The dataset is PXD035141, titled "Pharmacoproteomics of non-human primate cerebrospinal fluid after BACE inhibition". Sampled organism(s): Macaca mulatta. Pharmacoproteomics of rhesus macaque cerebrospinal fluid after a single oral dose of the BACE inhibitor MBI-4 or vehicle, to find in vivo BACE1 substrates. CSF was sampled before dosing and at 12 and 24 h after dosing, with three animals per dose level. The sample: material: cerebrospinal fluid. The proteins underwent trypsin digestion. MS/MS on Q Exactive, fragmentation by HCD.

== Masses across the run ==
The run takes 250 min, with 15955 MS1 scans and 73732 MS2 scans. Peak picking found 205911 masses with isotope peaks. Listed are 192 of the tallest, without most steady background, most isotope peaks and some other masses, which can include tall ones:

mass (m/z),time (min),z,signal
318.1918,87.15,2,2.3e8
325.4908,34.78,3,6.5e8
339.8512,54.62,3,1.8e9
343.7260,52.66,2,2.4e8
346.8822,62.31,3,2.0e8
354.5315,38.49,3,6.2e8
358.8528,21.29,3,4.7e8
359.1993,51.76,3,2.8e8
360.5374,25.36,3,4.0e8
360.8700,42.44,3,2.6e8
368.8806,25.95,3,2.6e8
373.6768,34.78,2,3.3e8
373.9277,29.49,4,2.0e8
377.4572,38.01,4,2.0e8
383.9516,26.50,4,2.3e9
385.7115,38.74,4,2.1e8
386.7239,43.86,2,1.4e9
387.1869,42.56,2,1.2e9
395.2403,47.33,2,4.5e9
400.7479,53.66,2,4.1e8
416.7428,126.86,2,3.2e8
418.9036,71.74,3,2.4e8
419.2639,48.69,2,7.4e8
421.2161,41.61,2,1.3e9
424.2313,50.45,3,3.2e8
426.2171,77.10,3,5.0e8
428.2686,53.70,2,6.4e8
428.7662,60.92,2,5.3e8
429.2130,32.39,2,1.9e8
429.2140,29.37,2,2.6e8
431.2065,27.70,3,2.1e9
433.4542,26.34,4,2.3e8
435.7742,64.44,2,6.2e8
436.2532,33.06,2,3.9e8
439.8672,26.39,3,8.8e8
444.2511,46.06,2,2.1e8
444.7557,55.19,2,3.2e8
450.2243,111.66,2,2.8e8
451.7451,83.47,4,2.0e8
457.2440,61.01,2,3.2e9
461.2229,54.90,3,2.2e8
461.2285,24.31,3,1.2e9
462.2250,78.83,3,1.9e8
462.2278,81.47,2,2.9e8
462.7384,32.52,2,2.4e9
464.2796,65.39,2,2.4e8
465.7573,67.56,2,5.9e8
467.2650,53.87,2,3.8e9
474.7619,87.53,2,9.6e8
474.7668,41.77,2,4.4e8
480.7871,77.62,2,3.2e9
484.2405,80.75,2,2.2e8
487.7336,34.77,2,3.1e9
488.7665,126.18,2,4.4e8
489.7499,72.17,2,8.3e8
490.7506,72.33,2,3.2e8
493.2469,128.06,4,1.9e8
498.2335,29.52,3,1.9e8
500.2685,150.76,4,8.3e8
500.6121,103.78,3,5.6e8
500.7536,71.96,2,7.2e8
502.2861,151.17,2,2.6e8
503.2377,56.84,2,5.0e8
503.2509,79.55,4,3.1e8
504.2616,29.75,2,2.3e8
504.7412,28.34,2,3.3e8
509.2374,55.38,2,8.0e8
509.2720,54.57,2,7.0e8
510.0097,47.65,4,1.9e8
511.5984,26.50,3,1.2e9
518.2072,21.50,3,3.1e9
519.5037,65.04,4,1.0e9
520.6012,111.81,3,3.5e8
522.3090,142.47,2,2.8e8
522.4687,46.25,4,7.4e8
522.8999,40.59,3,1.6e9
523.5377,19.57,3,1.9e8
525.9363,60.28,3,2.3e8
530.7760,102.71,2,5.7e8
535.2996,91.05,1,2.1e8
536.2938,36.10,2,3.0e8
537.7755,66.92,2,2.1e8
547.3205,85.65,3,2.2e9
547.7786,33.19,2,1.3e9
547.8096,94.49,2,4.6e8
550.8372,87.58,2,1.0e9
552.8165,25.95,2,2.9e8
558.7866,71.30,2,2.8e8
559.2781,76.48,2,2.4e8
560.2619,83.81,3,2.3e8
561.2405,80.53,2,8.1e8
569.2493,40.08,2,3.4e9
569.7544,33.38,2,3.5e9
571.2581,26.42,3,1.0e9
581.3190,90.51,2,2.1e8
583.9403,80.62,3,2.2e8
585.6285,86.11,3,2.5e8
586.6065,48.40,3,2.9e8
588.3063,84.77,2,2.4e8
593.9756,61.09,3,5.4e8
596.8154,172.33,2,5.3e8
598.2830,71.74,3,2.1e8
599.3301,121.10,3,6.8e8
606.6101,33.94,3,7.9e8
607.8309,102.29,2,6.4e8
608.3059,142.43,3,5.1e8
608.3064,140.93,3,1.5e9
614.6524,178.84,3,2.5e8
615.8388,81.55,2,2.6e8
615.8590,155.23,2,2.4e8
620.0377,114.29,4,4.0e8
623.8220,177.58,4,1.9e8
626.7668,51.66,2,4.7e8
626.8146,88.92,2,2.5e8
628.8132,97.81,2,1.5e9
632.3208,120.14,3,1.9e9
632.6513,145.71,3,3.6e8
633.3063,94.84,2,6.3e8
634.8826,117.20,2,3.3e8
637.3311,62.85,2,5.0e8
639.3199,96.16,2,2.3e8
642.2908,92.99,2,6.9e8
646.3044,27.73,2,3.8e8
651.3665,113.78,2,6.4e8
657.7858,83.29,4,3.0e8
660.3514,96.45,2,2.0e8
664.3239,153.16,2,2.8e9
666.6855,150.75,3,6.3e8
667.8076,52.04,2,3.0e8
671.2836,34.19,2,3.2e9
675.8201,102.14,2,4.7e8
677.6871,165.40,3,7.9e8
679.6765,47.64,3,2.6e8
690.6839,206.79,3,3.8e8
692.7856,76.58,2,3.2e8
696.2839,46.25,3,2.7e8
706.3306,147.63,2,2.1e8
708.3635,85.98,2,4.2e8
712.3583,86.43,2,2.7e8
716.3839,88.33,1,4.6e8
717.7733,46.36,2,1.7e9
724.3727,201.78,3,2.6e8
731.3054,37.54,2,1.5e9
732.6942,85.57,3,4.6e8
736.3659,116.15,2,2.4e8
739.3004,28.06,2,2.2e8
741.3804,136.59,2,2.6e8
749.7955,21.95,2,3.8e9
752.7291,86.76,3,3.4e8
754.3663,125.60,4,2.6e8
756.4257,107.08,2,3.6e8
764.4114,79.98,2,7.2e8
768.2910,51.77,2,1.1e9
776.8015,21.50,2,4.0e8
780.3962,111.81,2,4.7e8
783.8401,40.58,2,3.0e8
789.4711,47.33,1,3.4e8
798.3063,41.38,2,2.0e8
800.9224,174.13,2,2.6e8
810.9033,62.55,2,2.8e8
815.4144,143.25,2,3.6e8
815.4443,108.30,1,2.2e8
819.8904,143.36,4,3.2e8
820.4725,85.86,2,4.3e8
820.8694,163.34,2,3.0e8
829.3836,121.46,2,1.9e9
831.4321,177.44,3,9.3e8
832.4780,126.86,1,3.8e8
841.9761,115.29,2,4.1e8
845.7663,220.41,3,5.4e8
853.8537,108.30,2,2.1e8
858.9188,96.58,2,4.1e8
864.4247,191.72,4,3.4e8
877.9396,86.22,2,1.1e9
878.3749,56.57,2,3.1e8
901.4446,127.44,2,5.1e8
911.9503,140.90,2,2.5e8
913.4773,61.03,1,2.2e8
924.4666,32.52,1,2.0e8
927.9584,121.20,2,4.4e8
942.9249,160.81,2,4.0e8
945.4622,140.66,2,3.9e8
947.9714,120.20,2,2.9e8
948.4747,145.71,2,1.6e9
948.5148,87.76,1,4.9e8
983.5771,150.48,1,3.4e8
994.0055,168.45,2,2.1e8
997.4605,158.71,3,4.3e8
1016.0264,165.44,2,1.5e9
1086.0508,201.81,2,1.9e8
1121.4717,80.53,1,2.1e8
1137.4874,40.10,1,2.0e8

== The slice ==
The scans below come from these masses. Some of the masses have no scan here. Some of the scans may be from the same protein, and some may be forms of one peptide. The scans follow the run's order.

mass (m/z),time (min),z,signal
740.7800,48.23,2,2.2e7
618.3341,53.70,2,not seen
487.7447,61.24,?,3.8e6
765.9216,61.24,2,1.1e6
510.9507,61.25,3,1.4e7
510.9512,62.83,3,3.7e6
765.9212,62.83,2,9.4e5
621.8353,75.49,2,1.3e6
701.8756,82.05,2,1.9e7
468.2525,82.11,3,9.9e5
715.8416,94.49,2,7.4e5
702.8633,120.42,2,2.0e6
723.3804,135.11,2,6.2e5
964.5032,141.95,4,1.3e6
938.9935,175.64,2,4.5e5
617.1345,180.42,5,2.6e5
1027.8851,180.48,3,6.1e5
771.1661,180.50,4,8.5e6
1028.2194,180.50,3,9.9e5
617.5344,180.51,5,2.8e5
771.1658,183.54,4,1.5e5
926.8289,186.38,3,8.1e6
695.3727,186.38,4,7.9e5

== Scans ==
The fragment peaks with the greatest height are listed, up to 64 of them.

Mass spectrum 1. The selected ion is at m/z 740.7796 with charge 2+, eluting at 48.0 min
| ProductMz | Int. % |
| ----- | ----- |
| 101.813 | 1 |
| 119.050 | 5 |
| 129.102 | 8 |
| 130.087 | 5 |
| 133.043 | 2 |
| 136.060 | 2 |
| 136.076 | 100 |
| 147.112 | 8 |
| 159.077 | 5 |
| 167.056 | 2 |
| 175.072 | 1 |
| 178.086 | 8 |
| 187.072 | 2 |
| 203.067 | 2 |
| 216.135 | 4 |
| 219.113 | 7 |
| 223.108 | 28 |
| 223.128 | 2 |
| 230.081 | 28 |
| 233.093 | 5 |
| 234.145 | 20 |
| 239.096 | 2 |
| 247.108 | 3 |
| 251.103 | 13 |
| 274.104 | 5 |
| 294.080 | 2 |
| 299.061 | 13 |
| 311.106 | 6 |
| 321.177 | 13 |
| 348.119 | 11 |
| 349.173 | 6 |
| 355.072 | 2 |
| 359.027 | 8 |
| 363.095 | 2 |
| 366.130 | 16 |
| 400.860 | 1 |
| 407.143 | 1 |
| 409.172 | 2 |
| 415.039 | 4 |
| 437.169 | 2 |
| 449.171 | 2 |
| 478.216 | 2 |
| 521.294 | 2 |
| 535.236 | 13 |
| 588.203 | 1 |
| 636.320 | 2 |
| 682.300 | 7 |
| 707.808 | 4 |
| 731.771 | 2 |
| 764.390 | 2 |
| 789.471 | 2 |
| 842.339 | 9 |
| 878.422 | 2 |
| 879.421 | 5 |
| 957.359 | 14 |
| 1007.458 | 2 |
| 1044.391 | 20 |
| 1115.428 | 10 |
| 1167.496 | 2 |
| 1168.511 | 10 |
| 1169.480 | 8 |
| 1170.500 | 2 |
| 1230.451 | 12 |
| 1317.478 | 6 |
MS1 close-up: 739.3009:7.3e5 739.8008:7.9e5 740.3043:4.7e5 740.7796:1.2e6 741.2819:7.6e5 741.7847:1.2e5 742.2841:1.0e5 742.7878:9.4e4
Fragment matches:
m/z 129.102: y1-H2O
m/z 130.087: y1-NH3
m/z 133.043: Imm-C(cam)
m/z 136.076: Imm-Y
m/z 147.112: y1
m/z 159.077: internal-AS
m/z 175.072: internal-SD-CO
m/z 187.072: internal-DA
m/z 203.067: internal-SD
m/z 216.135: y2-H2O
m/z 223.108: a2
m/z 233.093: b2-H2O
m/z 234.145: y2
m/z 251.103: b2
m/z 274.104: internal-SDA
m/z 348.119: b3-H2O
m/z 349.173: y3
m/z 363.095: internal-SDC(+57.02)
m/z 366.130: b3
m/z 409.172: a4
m/z 437.169: b4
m/z 478.216: y4
m/z 535.236: y5
m/z 682.300: y6
m/z 731.771: p-H2O 2+
m/z 842.339: y7
m/z 957.359: y8
m/z 1044.391: y9
m/z 1115.428: y10
m/z 1230.451: y11
m/z 1317.478: y12
Best candidate: YSDASDC(+57.02)FGEDSK [0.99]
Probably mixed in: YM(+15.99)C(+57.02)ENQDSISSK, charge 2, m/z 739.30; its peaks: b2 311.106, y3 321.177, y5 521.294, y6 636.320, y8 878.422, y9 1007.458, y10 1167.496

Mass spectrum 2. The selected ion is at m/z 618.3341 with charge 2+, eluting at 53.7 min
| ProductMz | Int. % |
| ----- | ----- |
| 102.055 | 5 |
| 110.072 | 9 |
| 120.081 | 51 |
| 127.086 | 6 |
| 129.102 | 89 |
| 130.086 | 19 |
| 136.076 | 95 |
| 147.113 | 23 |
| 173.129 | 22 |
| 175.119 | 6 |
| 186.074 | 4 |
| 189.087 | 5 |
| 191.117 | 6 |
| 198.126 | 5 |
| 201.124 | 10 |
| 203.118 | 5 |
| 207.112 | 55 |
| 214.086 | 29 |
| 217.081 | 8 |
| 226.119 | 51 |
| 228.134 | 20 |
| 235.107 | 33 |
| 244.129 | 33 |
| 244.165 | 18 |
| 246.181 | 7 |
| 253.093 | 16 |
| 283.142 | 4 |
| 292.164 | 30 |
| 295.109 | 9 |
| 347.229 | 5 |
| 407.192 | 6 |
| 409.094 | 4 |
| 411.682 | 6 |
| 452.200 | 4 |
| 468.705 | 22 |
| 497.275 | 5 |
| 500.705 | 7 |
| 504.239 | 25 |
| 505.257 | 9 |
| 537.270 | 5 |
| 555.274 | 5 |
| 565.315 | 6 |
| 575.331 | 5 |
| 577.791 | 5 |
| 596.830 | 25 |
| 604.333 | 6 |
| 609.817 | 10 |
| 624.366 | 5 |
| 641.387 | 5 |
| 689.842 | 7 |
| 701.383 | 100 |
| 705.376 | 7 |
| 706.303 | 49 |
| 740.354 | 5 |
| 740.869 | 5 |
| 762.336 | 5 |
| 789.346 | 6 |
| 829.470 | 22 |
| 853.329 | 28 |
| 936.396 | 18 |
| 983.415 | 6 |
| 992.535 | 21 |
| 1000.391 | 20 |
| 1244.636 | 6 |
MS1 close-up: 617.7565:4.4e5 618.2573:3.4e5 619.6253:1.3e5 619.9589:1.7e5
Fragment matches:
m/z 102.055: Imm-E
m/z 129.102: y1-H2O
m/z 130.086: y1-NH3
m/z 136.076: Imm-Y
m/z 147.113: y1
m/z 226.119: b2-H2O
m/z 244.129: b2
m/z 246.181: y2
m/z 347.229: y3
m/z 407.192: b3
m/z 555.274: internal-PEQTV
m/z 604.333: y5
m/z 609.817: p-NH3 2+
m/z 701.383: y6
m/z 829.470: y7
m/z 992.535: y8
Best candidate: (+43.01)-SIYKPEQTVK [0.90]

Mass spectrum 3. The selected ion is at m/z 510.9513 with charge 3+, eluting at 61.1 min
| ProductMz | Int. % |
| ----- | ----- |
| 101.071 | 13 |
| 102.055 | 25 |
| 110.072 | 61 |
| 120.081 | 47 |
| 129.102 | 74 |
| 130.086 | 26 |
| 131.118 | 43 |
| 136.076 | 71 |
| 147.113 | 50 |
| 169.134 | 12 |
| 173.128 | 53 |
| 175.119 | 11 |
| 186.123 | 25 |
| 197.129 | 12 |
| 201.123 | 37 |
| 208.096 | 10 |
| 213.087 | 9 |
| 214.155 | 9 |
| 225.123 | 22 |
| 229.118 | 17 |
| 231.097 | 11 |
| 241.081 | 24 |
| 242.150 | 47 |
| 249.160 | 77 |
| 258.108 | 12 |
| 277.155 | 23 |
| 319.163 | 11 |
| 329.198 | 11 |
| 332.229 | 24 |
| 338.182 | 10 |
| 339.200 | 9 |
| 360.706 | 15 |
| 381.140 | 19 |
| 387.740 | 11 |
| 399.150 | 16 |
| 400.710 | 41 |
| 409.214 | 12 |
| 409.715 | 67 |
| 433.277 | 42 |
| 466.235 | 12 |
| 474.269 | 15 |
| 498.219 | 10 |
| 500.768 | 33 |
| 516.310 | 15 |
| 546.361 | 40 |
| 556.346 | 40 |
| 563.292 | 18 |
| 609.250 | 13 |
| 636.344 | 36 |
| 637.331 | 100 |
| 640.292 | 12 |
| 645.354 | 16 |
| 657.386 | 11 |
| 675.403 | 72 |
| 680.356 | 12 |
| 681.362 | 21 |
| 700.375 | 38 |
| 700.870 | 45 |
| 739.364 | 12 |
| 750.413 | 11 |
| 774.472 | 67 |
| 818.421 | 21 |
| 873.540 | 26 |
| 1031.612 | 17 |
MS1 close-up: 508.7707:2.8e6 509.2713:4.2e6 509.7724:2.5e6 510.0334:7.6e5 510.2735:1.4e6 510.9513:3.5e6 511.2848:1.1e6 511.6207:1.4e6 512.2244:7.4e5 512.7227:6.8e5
Fragment matches:
m/z 101.071: Imm-Q
m/z 102.055: Imm-E
m/z 129.102: y1-H2O
m/z 130.086: y1-NH3
m/z 147.113: y1
m/z 214.155: a2
m/z 225.123: b2-NH3
m/z 242.150: b2
m/z 329.198: y6-H2O 2+
m/z 332.229: y3
m/z 387.740: y7 2+
m/z 433.277: y4
m/z 516.310: y10 2+
m/z 546.361: y5
m/z 636.344: y12-H2O 2+
m/z 640.292: b6-H2O
m/z 645.354: y12 2+
m/z 675.403: y6
m/z 700.375: y13-H2O 2+
m/z 700.870: y13-NH3 2+
m/z 739.364: b7-H2O
m/z 774.472: y7
m/z 873.540: y8
m/z 1031.612: y10
Best candidate: IQEEGTVVELTGKK [0.99]

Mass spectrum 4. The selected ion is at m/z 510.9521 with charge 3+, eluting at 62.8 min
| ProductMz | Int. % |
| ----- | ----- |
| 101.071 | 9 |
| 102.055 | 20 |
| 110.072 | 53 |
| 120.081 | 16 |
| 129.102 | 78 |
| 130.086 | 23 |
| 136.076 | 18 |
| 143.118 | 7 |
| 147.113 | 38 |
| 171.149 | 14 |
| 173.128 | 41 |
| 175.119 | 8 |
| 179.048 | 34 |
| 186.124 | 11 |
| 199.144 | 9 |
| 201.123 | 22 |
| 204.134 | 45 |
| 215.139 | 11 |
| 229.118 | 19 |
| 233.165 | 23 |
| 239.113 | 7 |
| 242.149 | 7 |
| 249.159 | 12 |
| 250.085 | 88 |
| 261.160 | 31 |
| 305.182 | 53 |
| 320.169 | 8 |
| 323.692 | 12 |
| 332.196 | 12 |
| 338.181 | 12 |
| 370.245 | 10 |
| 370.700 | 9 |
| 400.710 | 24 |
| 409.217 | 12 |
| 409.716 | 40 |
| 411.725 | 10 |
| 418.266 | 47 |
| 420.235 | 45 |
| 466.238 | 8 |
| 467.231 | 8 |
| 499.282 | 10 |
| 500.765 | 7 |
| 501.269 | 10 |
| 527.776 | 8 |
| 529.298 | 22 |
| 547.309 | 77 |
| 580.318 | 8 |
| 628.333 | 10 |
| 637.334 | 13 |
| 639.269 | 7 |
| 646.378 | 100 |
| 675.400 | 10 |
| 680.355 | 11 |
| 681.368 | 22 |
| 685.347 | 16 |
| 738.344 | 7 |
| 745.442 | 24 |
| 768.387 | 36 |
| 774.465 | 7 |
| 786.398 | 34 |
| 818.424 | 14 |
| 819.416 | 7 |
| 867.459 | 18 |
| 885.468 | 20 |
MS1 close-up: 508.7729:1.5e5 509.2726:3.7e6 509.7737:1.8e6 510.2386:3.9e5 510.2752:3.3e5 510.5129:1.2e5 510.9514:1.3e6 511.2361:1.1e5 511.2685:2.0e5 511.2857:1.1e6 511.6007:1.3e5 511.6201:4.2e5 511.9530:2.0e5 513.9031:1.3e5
Fragment matches:
m/z 101.071: Imm-Q
m/z 102.055: Imm-E
m/z 129.102: y1-H2O
m/z 130.086: y1-NH3
m/z 147.113: y1
m/z 171.149: internal-VV-CO
m/z 186.124: y2-H2O
m/z 199.144: internal-VV
m/z 201.123: y4-NH3 2+
m/z 204.134: y2
m/z 215.139: internal-LT
m/z 229.118: internal-VE
m/z 242.149: internal-IQ
m/z 305.182: y3
m/z 323.692: y6 2+
m/z 370.245: b3
m/z 418.266: y4
m/z 529.298: y5-H2O
m/z 547.309: y5
m/z 628.333: b5
m/z 646.378: y6
m/z 685.347: b6
m/z 745.442: y7
m/z 768.387: b7-H2O
m/z 786.398: b7
m/z 867.459: b8-H2O
m/z 885.468: b8
Best candidate: KIQEEGTVVELTGK [0.99]

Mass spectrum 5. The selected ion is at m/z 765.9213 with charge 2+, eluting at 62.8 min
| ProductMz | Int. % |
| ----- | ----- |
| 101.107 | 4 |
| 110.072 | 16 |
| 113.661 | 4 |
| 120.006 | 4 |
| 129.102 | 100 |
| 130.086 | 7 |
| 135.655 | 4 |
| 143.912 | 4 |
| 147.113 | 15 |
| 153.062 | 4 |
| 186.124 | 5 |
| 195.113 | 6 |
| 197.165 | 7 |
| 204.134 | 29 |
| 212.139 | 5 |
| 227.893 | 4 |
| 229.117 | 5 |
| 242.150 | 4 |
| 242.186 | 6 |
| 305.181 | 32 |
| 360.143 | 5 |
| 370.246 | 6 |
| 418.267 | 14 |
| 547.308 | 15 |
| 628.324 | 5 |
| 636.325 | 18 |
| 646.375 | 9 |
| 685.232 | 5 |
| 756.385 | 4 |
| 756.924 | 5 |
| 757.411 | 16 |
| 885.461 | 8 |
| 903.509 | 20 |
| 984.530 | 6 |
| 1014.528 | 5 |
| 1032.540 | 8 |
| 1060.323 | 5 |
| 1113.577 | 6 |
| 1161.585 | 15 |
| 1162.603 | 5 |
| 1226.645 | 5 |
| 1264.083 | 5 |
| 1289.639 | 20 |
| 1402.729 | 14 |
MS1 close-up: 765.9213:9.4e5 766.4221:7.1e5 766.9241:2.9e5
Same neutral mass as scan 4, in a different charge state and at about the same time. Shared peaks include scan 4's b5, b8, y1, y2, y3, y4, y5 and y6.
Fragment matches:
m/z 101.107: a1
m/z 129.102: y1-H2O
m/z 130.086: y1-NH3
m/z 147.113: y1
m/z 186.124: y2-H2O
m/z 204.134: y2
m/z 229.117: internal-VE
m/z 242.150: internal-IQ
m/z 242.186: b2
m/z 305.181: y3
m/z 370.246: b3
m/z 418.267: y4
m/z 547.308: y5
m/z 628.324: b5
m/z 636.325: y12-H2O 2+
m/z 646.375: y6
m/z 756.924: p-H2O 2+
m/z 757.411: p-NH3 2+
m/z 885.461: b8
m/z 903.509: y9
m/z 984.530: b9
m/z 1014.528: y10-H2O
m/z 1032.540: y10
m/z 1113.577: b10
m/z 1161.585: y11
m/z 1226.645: b11
m/z 1289.639: y12
m/z 1402.729: y13
Best candidate: KIQEEGTVVELTGK [0.99]

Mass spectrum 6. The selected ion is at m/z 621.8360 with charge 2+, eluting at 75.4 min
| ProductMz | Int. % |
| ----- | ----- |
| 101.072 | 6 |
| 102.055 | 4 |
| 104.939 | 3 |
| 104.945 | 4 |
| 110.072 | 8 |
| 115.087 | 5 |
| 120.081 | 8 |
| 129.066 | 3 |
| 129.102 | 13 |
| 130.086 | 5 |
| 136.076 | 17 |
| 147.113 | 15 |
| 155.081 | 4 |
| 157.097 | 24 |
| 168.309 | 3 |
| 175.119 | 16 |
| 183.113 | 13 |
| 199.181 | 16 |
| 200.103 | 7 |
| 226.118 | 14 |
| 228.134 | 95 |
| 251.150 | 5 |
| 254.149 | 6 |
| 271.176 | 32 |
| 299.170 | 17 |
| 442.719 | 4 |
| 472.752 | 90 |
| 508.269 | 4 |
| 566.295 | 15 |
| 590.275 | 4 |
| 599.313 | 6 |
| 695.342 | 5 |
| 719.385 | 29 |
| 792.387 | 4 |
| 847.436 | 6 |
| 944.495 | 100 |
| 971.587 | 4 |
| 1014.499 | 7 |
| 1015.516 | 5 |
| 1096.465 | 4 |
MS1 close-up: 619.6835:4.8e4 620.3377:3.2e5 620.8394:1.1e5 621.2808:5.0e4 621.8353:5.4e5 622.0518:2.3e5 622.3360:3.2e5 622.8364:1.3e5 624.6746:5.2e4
Fragment matches:
m/z 101.072: Imm-Q
m/z 129.066: internal-GA
m/z 129.102: a2
m/z 157.097: b2
m/z 175.119: y1
m/z 200.103: internal-GAA
m/z 226.118: internal-PQ
m/z 228.134: b3
m/z 271.176: y2-NH3
m/z 299.170: b4
m/z 472.752: y8 2+
m/z 508.269: y9 2+
m/z 719.385: y6
m/z 847.436: y7
m/z 944.495: y8
Best candidate: VGAAPQSLC(+57.02)ALR [0.99]

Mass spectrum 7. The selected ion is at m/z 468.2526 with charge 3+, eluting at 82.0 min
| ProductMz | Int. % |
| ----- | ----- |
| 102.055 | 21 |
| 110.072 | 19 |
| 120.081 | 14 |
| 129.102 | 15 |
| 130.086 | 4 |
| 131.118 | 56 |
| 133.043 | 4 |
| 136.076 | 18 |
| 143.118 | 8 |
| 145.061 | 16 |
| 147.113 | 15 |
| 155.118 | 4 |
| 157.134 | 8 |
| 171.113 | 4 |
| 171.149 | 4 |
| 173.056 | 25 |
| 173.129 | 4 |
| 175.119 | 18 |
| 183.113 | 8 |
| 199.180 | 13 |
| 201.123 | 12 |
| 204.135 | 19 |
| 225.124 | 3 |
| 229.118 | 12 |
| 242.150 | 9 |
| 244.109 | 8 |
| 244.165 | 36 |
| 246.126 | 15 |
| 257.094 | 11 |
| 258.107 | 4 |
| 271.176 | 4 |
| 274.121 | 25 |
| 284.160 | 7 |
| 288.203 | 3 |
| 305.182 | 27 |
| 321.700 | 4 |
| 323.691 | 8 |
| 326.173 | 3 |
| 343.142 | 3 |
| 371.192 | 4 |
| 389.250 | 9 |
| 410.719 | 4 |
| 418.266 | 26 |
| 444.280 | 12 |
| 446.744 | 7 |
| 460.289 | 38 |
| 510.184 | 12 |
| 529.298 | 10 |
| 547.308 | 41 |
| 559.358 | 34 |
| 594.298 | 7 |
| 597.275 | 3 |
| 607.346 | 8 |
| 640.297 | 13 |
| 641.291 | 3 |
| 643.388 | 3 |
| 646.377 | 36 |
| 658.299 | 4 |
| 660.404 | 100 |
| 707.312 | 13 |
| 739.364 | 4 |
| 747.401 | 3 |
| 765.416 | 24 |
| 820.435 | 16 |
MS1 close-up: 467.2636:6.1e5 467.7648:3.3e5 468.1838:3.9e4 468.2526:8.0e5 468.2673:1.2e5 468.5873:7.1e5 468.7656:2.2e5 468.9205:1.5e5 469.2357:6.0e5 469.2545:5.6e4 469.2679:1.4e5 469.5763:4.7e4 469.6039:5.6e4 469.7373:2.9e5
Against scan 5, the neutral mass is about 128.09 Da lighter. Recurring here: scan 5's y1, y2, y3, y4, y5 and y6. Moved by the same mass: that scan's b3 to 242.150 (b2 here).
Fragment matches:
m/z 102.055: Imm-E
m/z 129.102: y1-H2O
m/z 130.086: y1-NH3
m/z 147.113: y1
m/z 201.123: y4-NH3 2+
m/z 204.135: y2
m/z 225.124: b2-NH3
m/z 242.150: b2
m/z 305.182: y3
m/z 323.691: y6 2+
m/z 371.192: b3
m/z 418.266: y4
m/z 529.298: y5-H2O
m/z 547.308: y5
m/z 640.297: b6-H2O
m/z 646.377: y6
m/z 658.299: b6
m/z 739.364: b7-H2O
Best candidate: IQEEGTVVELTGK [0.99]
Probably mixed in: LC(+57.02)TVATLR, charge 2, m/z 467.26; its peaks: y1 175.119, b2 274.121, y2 288.203, y3 389.250, y4 460.289, y5 559.358, y6 660.404, y7 820.435

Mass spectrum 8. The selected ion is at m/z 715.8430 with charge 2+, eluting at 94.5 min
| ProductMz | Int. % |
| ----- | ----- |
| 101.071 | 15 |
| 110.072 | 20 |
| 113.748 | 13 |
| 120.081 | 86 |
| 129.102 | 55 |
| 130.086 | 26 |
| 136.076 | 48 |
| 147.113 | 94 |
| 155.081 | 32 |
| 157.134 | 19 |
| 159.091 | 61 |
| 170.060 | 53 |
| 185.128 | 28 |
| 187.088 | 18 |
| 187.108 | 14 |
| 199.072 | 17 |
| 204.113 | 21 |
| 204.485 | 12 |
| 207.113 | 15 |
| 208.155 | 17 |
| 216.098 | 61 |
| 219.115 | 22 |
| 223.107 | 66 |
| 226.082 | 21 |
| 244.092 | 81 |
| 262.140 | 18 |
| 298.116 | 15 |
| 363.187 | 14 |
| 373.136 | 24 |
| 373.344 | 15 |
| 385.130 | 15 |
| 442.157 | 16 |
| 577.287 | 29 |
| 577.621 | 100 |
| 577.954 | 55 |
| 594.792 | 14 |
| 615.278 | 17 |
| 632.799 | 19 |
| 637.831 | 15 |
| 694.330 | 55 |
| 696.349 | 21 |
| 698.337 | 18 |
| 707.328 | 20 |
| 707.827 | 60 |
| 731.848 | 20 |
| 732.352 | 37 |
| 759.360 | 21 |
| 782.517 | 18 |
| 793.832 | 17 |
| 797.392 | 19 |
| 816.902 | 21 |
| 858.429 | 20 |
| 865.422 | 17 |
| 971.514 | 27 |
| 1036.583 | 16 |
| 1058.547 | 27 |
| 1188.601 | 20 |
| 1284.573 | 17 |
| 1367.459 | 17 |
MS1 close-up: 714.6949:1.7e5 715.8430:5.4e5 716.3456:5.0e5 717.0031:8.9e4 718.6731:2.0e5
Fragment matches: -
Best candidate: none found

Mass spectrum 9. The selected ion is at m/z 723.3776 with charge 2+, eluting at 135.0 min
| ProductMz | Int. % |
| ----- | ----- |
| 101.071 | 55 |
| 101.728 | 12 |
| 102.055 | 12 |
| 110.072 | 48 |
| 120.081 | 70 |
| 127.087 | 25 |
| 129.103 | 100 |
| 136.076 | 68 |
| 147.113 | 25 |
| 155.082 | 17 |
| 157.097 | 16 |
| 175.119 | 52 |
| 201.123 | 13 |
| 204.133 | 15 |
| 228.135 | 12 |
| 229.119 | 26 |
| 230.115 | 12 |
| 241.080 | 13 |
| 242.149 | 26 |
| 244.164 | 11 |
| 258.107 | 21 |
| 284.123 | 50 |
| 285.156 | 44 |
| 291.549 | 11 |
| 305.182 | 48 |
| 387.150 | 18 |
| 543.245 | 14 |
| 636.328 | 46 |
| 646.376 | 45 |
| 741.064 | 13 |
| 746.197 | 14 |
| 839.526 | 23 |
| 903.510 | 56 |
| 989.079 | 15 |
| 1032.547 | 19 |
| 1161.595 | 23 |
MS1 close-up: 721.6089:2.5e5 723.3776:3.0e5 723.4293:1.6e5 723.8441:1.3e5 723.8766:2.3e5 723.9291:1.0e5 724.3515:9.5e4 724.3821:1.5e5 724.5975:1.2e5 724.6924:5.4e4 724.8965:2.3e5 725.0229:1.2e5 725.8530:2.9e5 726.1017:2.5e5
Relative to scan 7, this peptide measures about 43.00 Da heavier. Shared peaks include scan 7's y1, y2, y3 and y6. Moved by the same mass: scan 7's b2 to 285.156.
Fragment matches:
m/z 101.071: Imm-Q
m/z 102.055: Imm-E
m/z 129.103: a1
m/z 147.113: y1
m/z 157.097: b1
m/z 201.123: internal-TV
m/z 204.133: y2
m/z 229.119: internal-VE
m/z 230.115: internal-QE-CO
m/z 258.107: internal-QE
m/z 285.156: b2
m/z 305.182: y3
m/z 387.150: internal-QEE
m/z 543.245: b4
m/z 636.328: y12-H2O 2+
m/z 646.376: y6
m/z 903.510: y9
m/z 1032.547: y10
m/z 1161.595: y11
Best candidate: (+43.01)-IQEEGTVVELTGK [0.90]

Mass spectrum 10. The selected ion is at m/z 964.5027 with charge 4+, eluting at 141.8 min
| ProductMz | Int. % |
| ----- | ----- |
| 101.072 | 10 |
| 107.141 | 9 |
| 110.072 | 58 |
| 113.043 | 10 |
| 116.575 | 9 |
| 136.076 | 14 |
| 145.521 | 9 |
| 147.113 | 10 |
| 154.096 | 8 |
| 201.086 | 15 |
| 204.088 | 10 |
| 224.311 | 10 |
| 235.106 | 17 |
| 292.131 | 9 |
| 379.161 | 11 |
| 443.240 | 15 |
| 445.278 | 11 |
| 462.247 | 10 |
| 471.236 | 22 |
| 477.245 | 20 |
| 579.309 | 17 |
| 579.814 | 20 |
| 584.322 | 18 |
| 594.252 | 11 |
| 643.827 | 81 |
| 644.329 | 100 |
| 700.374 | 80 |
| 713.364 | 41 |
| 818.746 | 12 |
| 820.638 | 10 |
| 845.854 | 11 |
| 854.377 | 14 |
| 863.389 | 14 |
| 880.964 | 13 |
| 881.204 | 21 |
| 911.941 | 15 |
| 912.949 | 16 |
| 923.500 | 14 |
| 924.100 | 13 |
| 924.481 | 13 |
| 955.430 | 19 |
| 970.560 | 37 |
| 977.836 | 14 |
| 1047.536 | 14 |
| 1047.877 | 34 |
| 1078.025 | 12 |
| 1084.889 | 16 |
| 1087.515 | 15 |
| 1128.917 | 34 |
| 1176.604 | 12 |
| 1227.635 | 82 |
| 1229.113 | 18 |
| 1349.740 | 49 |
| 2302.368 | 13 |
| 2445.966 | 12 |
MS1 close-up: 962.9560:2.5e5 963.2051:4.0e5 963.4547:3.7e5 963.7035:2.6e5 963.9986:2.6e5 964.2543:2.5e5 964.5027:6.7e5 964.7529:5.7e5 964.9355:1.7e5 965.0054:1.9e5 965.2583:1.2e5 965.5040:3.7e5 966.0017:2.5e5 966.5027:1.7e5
Fragment matches:
m/z 101.072: Imm-Q
m/z 110.072: Imm-H
m/z 136.076: Imm-Y
m/z 147.113: y1
m/z 235.106: b2
m/z 443.240: a4
m/z 445.278: y4
m/z 462.247: b8 2+
m/z 471.236: b4
m/z 477.245: internal-HLEP
m/z 579.309: b10 2+
m/z 579.814: b10 2+ iso1
m/z 584.322: b5
m/z 643.827: b11 2+
m/z 644.329: b11 2+ iso1
m/z 700.374: b12 2+
m/z 713.364: b6
m/z 818.746: y23 3+
m/z 912.949: b16-NH3 2+
m/z 923.500: b8
m/z 970.560: y10
m/z 1047.536: y29 3+
m/z 1047.877: y29 3+ iso1
m/z 1078.025: b19-NH3 2+
m/z 1227.635: y23 2+
Best candidate: SFVHLEPLPHELPC(+57.02)GQTQTVQAHYILNGGALQGLK with an M+2 precursor [0.90]

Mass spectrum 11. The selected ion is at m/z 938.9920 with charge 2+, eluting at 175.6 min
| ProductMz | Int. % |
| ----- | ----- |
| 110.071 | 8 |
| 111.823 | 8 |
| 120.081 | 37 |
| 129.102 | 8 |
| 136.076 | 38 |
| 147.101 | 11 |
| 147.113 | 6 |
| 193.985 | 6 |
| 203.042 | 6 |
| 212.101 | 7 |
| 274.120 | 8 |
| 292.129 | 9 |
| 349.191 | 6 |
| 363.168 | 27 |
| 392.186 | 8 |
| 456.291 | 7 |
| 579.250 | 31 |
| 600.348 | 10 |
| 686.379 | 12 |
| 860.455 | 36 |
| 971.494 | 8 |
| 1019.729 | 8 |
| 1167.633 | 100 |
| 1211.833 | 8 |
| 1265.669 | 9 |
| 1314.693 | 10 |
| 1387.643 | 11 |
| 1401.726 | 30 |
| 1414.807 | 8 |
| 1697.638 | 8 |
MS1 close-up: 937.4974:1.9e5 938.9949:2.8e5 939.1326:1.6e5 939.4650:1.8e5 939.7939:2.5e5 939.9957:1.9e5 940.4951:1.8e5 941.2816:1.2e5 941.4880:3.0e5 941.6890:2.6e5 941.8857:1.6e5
Fragment matches:
m/z 120.081: Imm-F
m/z 274.120: b3-H2O
m/z 292.129: b3
m/z 363.168: b4
m/z 456.291: y4
m/z 1167.633: y11
m/z 1314.693: y12
m/z 1401.726: y13
Best candidate: GSFALSFPVESDIAPIAR [0.90]

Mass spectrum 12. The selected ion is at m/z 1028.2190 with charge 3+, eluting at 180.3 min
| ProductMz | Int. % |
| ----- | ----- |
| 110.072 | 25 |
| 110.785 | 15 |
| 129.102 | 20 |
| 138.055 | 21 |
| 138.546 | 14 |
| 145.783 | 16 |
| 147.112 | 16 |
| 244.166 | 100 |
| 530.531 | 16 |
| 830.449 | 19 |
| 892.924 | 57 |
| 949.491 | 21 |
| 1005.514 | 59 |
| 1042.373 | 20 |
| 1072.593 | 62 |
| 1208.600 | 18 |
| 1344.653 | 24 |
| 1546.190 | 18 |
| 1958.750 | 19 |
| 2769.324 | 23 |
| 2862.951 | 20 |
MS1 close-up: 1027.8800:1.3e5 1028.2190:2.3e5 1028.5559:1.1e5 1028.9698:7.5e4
Fragment matches:
m/z 110.072: Imm-H
m/z 129.102: y1-H2O
m/z 147.112: y1
m/z 244.166: y2
m/z 1005.514: b17 2+
m/z 1072.593: y9
m/z 1344.653: b11
Best candidate: FRVVSLDENFHPVNELIPLVYIQDPK with an M+1 precursor [0.60]

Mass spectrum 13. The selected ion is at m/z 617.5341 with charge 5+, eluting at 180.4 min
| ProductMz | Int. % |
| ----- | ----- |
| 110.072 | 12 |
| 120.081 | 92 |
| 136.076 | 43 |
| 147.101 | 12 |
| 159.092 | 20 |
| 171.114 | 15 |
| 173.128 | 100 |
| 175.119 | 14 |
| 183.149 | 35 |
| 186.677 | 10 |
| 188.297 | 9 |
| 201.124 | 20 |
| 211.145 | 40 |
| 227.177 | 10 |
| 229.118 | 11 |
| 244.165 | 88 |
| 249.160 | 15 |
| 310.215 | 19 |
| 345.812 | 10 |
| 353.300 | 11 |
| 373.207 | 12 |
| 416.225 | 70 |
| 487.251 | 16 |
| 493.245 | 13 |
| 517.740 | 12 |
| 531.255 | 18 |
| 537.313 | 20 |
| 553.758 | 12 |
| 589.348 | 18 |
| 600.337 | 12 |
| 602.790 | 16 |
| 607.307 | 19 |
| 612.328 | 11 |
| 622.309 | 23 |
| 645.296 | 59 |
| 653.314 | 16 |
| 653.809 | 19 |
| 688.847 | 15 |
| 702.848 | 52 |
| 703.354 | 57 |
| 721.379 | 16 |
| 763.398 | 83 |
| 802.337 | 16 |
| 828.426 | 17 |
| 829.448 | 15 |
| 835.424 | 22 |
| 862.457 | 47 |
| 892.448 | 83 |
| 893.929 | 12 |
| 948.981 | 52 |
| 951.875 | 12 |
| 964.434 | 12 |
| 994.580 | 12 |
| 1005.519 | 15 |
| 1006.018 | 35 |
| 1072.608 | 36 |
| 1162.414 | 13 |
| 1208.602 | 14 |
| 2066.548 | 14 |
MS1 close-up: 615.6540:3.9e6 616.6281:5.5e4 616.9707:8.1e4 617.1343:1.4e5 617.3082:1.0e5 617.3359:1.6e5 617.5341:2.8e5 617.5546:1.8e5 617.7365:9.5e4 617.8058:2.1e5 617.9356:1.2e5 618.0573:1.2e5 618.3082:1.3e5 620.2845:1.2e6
Fragment matches:
m/z 110.072: Imm-H
m/z 120.081: Imm-F
m/z 136.076: Imm-Y
m/z 244.165: y2
m/z 310.215: internal-PLV
m/z 487.251: y4
m/z 589.348: b5
m/z 600.337: y5
m/z 763.398: y6
m/z 862.457: y7
m/z 892.448: b15 2+
m/z 948.981: b16 2+
m/z 1005.519: b17 2+
m/z 1006.018: b17 2+ iso1
m/z 1072.608: y9
Best candidate: FRVVSLDENFHPVNELIPLVYIQDPK with an M+2 precursor [0.90]

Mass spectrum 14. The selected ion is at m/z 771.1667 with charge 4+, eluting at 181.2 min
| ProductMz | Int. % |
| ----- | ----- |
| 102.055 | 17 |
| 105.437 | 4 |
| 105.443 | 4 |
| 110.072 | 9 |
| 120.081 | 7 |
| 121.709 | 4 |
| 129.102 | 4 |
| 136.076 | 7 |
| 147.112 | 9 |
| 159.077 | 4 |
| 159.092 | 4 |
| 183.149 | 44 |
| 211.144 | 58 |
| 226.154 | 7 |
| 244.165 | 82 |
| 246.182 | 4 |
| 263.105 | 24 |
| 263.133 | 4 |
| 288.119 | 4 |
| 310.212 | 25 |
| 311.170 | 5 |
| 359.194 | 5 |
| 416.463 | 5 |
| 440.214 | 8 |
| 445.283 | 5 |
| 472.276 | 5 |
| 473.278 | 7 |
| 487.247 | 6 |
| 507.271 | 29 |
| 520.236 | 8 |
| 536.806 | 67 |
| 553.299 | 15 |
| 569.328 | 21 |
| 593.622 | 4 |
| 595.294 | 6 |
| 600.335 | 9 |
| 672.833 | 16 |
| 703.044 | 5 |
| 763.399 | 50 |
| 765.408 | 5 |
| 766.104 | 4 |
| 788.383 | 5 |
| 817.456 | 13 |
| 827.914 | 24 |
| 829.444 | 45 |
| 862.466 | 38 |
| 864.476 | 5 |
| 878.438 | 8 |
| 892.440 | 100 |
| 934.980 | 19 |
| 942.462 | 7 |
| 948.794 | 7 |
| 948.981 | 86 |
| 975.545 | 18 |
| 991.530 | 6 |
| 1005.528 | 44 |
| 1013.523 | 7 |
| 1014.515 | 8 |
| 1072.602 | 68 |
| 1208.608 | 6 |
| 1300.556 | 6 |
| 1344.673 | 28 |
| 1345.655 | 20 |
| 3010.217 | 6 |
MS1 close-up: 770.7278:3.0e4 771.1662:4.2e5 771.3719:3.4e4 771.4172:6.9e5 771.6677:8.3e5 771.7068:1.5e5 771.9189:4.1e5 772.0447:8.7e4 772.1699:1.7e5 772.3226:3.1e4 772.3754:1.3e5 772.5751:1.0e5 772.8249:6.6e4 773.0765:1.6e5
Fragment matches:
m/z 102.055: Imm-E
m/z 110.072: Imm-H
m/z 120.081: Imm-F
m/z 129.102: y1-H2O
m/z 136.076: Imm-Y
m/z 147.112: y1
m/z 183.149: internal-IP-CO
m/z 211.144: internal-IP
m/z 226.154: y2-H2O
m/z 244.165: y2
m/z 310.212: internal-PLV
m/z 311.170: internal-PVN
m/z 359.194: y3
m/z 440.214: internal-PVNE
m/z 473.278: internal-PLVY
m/z 487.247: y4
m/z 520.236: internal-YIQD
m/z 536.806: y9 2+
m/z 553.299: internal-PVNEL
m/z 595.294: b15 3+
m/z 600.335: y5
m/z 672.833: b11 2+
m/z 703.044: b18 3+
m/z 763.399: y6
m/z 817.456: b7
m/z 827.914: b14 2+
m/z 862.466: y7
m/z 892.440: b15 2+
m/z 948.981: b16 2+
m/z 975.545: y8
m/z 1005.528: b17 2+
m/z 1072.602: y9
m/z 1344.673: b11
Best candidate: FRVVSLDENFHPVNELIPLVYIQDPK [0.99]

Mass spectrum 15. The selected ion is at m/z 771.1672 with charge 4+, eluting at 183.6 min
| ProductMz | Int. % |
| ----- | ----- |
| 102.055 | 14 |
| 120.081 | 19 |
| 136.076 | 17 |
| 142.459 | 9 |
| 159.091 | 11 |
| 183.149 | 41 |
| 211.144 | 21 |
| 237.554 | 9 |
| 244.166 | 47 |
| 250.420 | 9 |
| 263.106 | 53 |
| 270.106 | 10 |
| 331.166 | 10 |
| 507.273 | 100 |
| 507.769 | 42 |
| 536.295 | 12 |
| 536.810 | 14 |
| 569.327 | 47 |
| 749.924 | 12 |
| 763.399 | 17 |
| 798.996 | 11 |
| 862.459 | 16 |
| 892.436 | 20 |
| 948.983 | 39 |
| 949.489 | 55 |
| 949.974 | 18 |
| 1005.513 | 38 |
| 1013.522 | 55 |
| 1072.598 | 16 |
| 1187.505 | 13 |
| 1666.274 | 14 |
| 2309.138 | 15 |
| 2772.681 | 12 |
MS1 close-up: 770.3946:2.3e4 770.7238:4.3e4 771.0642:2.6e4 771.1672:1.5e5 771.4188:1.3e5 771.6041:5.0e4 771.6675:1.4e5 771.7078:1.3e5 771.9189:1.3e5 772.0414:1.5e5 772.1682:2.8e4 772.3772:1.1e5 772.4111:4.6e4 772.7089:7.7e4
The same precursor as scan 14, but 2 min later. Shared peaks include that scan's b15 2+, b16 2+, b17 2+, y2, y6, y7, y9 and y9 2+.
Fragment matches:
m/z 102.055: Imm-E
m/z 120.081: Imm-F
m/z 136.076: Imm-Y
m/z 244.166: y2
m/z 536.810: y9 2+
m/z 763.399: y6
m/z 862.459: y7
m/z 892.436: b15 2+
m/z 948.983: b16 2+
m/z 949.489: b16 2+ iso1
m/z 1005.513: b17 2+
m/z 1072.598: y9
Best candidate: FRVVSLDENFHPVNELIPLVYIQDPK [0.60]

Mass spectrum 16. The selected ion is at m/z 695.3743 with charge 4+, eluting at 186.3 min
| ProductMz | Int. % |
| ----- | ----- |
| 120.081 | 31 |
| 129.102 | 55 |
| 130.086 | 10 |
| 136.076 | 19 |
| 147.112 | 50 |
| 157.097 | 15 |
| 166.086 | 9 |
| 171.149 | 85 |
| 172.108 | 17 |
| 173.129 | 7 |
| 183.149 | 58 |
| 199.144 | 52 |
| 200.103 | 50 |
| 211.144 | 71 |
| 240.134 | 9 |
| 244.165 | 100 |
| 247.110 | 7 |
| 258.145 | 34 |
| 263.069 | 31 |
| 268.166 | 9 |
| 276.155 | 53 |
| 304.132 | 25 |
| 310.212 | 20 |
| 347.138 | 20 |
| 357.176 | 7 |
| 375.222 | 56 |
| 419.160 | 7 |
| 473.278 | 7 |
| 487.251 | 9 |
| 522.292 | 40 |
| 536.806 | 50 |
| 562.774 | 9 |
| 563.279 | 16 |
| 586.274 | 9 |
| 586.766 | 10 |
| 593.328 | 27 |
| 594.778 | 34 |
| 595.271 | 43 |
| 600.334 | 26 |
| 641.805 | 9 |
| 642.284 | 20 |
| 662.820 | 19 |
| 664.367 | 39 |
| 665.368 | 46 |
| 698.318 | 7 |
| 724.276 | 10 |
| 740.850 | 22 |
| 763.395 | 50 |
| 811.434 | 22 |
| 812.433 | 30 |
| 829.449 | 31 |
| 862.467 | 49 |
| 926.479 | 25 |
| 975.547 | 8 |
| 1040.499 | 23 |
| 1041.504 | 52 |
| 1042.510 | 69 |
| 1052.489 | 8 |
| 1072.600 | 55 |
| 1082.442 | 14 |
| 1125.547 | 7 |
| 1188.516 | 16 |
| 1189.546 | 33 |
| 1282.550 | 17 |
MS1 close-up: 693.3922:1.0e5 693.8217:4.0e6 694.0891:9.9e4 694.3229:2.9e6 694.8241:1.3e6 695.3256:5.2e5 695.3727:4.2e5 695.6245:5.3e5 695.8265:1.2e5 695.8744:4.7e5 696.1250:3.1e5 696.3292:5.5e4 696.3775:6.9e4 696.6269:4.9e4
Against scan 14, this peptide measures about 303.17 Da lighter. The peaks in common include that scan's y2, y4, y5, y6, y7, y8, y9 and y9 2+. Moved by the same mass, divided by the ion's charge: that scan's b11 to 1041.504 (b9 here), b15 2+ to 740.850 (b13 2+ here).
Fragment matches:
m/z 120.081: Imm-F
m/z 129.102: y1-H2O
m/z 130.086: y1-NH3
m/z 136.076: Imm-Y
m/z 147.112: y1
m/z 171.149: a2
m/z 199.144: b2
m/z 244.165: y2
m/z 268.166: b3-H2O
m/z 310.212: internal-PLV
m/z 357.176: internal-NEL
m/z 473.278: internal-PLVY
m/z 487.251: y4
m/z 536.806: y9 2+
m/z 600.334: y5
m/z 740.850: b13 2+
m/z 763.395: y6
m/z 862.467: y7
m/z 975.547: y8
m/z 1041.504: b9
m/z 1072.600: y9
Best candidate: VVSLDENFHPVNELIPLVYIQDPK [0.90]

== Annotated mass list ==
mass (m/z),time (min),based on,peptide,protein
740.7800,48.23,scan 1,YSDASDC(+57.02)FGEDSK,A2M
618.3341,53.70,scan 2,(+43.01)-SIYKPEQTVK,A2M
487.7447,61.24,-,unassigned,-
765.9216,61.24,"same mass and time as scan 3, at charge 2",IQEEGTVVELTGKK,A2M
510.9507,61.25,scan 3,IQEEGTVVELTGKK,A2M
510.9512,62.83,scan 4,KIQEEGTVVELTGK,A2M
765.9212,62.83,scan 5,KIQEEGTVVELTGK,A2M
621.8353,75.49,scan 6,VGAAPQSLC(+57.02)ALR,a variant or close relative of A2M
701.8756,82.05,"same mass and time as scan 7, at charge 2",IQEEGTVVELTGK,A2M
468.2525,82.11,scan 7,IQEEGTVVELTGK,A2M
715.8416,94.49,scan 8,unassigned,-
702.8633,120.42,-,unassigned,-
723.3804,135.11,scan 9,(+43.01)-IQEEGTVVELTGK,A2M
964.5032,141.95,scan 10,SFVHLEPLPHELPC(+57.02)GQTQTVQAHYILNGGALQGLK with an M+2 precursor,A2M
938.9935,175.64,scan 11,GSFALSFPVESDIAPIAR,a variant or close relative of A2M
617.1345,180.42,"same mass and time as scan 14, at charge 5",FRVVSLDENFHPVNELIPLVYIQDPK,A2M
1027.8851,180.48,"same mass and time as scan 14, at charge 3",FRVVSLDENFHPVNELIPLVYIQDPK,A2M
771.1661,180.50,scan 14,FRVVSLDENFHPVNELIPLVYIQDPK,A2M
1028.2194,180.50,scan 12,FRVVSLDENFHPVNELIPLVYIQDPK with an M+1 precursor (uncertain),"A2M, if the peptide is right"
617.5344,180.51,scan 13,FRVVSLDENFHPVNELIPLVYIQDPK with an M+2 precursor,A2M
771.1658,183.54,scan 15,FRVVSLDENFHPVNELIPLVYIQDPK (uncertain),"A2M, if the peptide is right"
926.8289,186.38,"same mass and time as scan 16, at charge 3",VVSLDENFHPVNELIPLVYIQDPK,A2M
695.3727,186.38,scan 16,VVSLDENFHPVNELIPLVYIQDPK,A2M

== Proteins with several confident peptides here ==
- Scans 1, 2, 3, 4, 5, 6, 7, 9, 10, 11, 13, 14 and 16: 10 peptides of Alpha-2-macroglobulin (A2M, I0FKF5) or of its close relatives. Scans 12 and 15 may belong here too.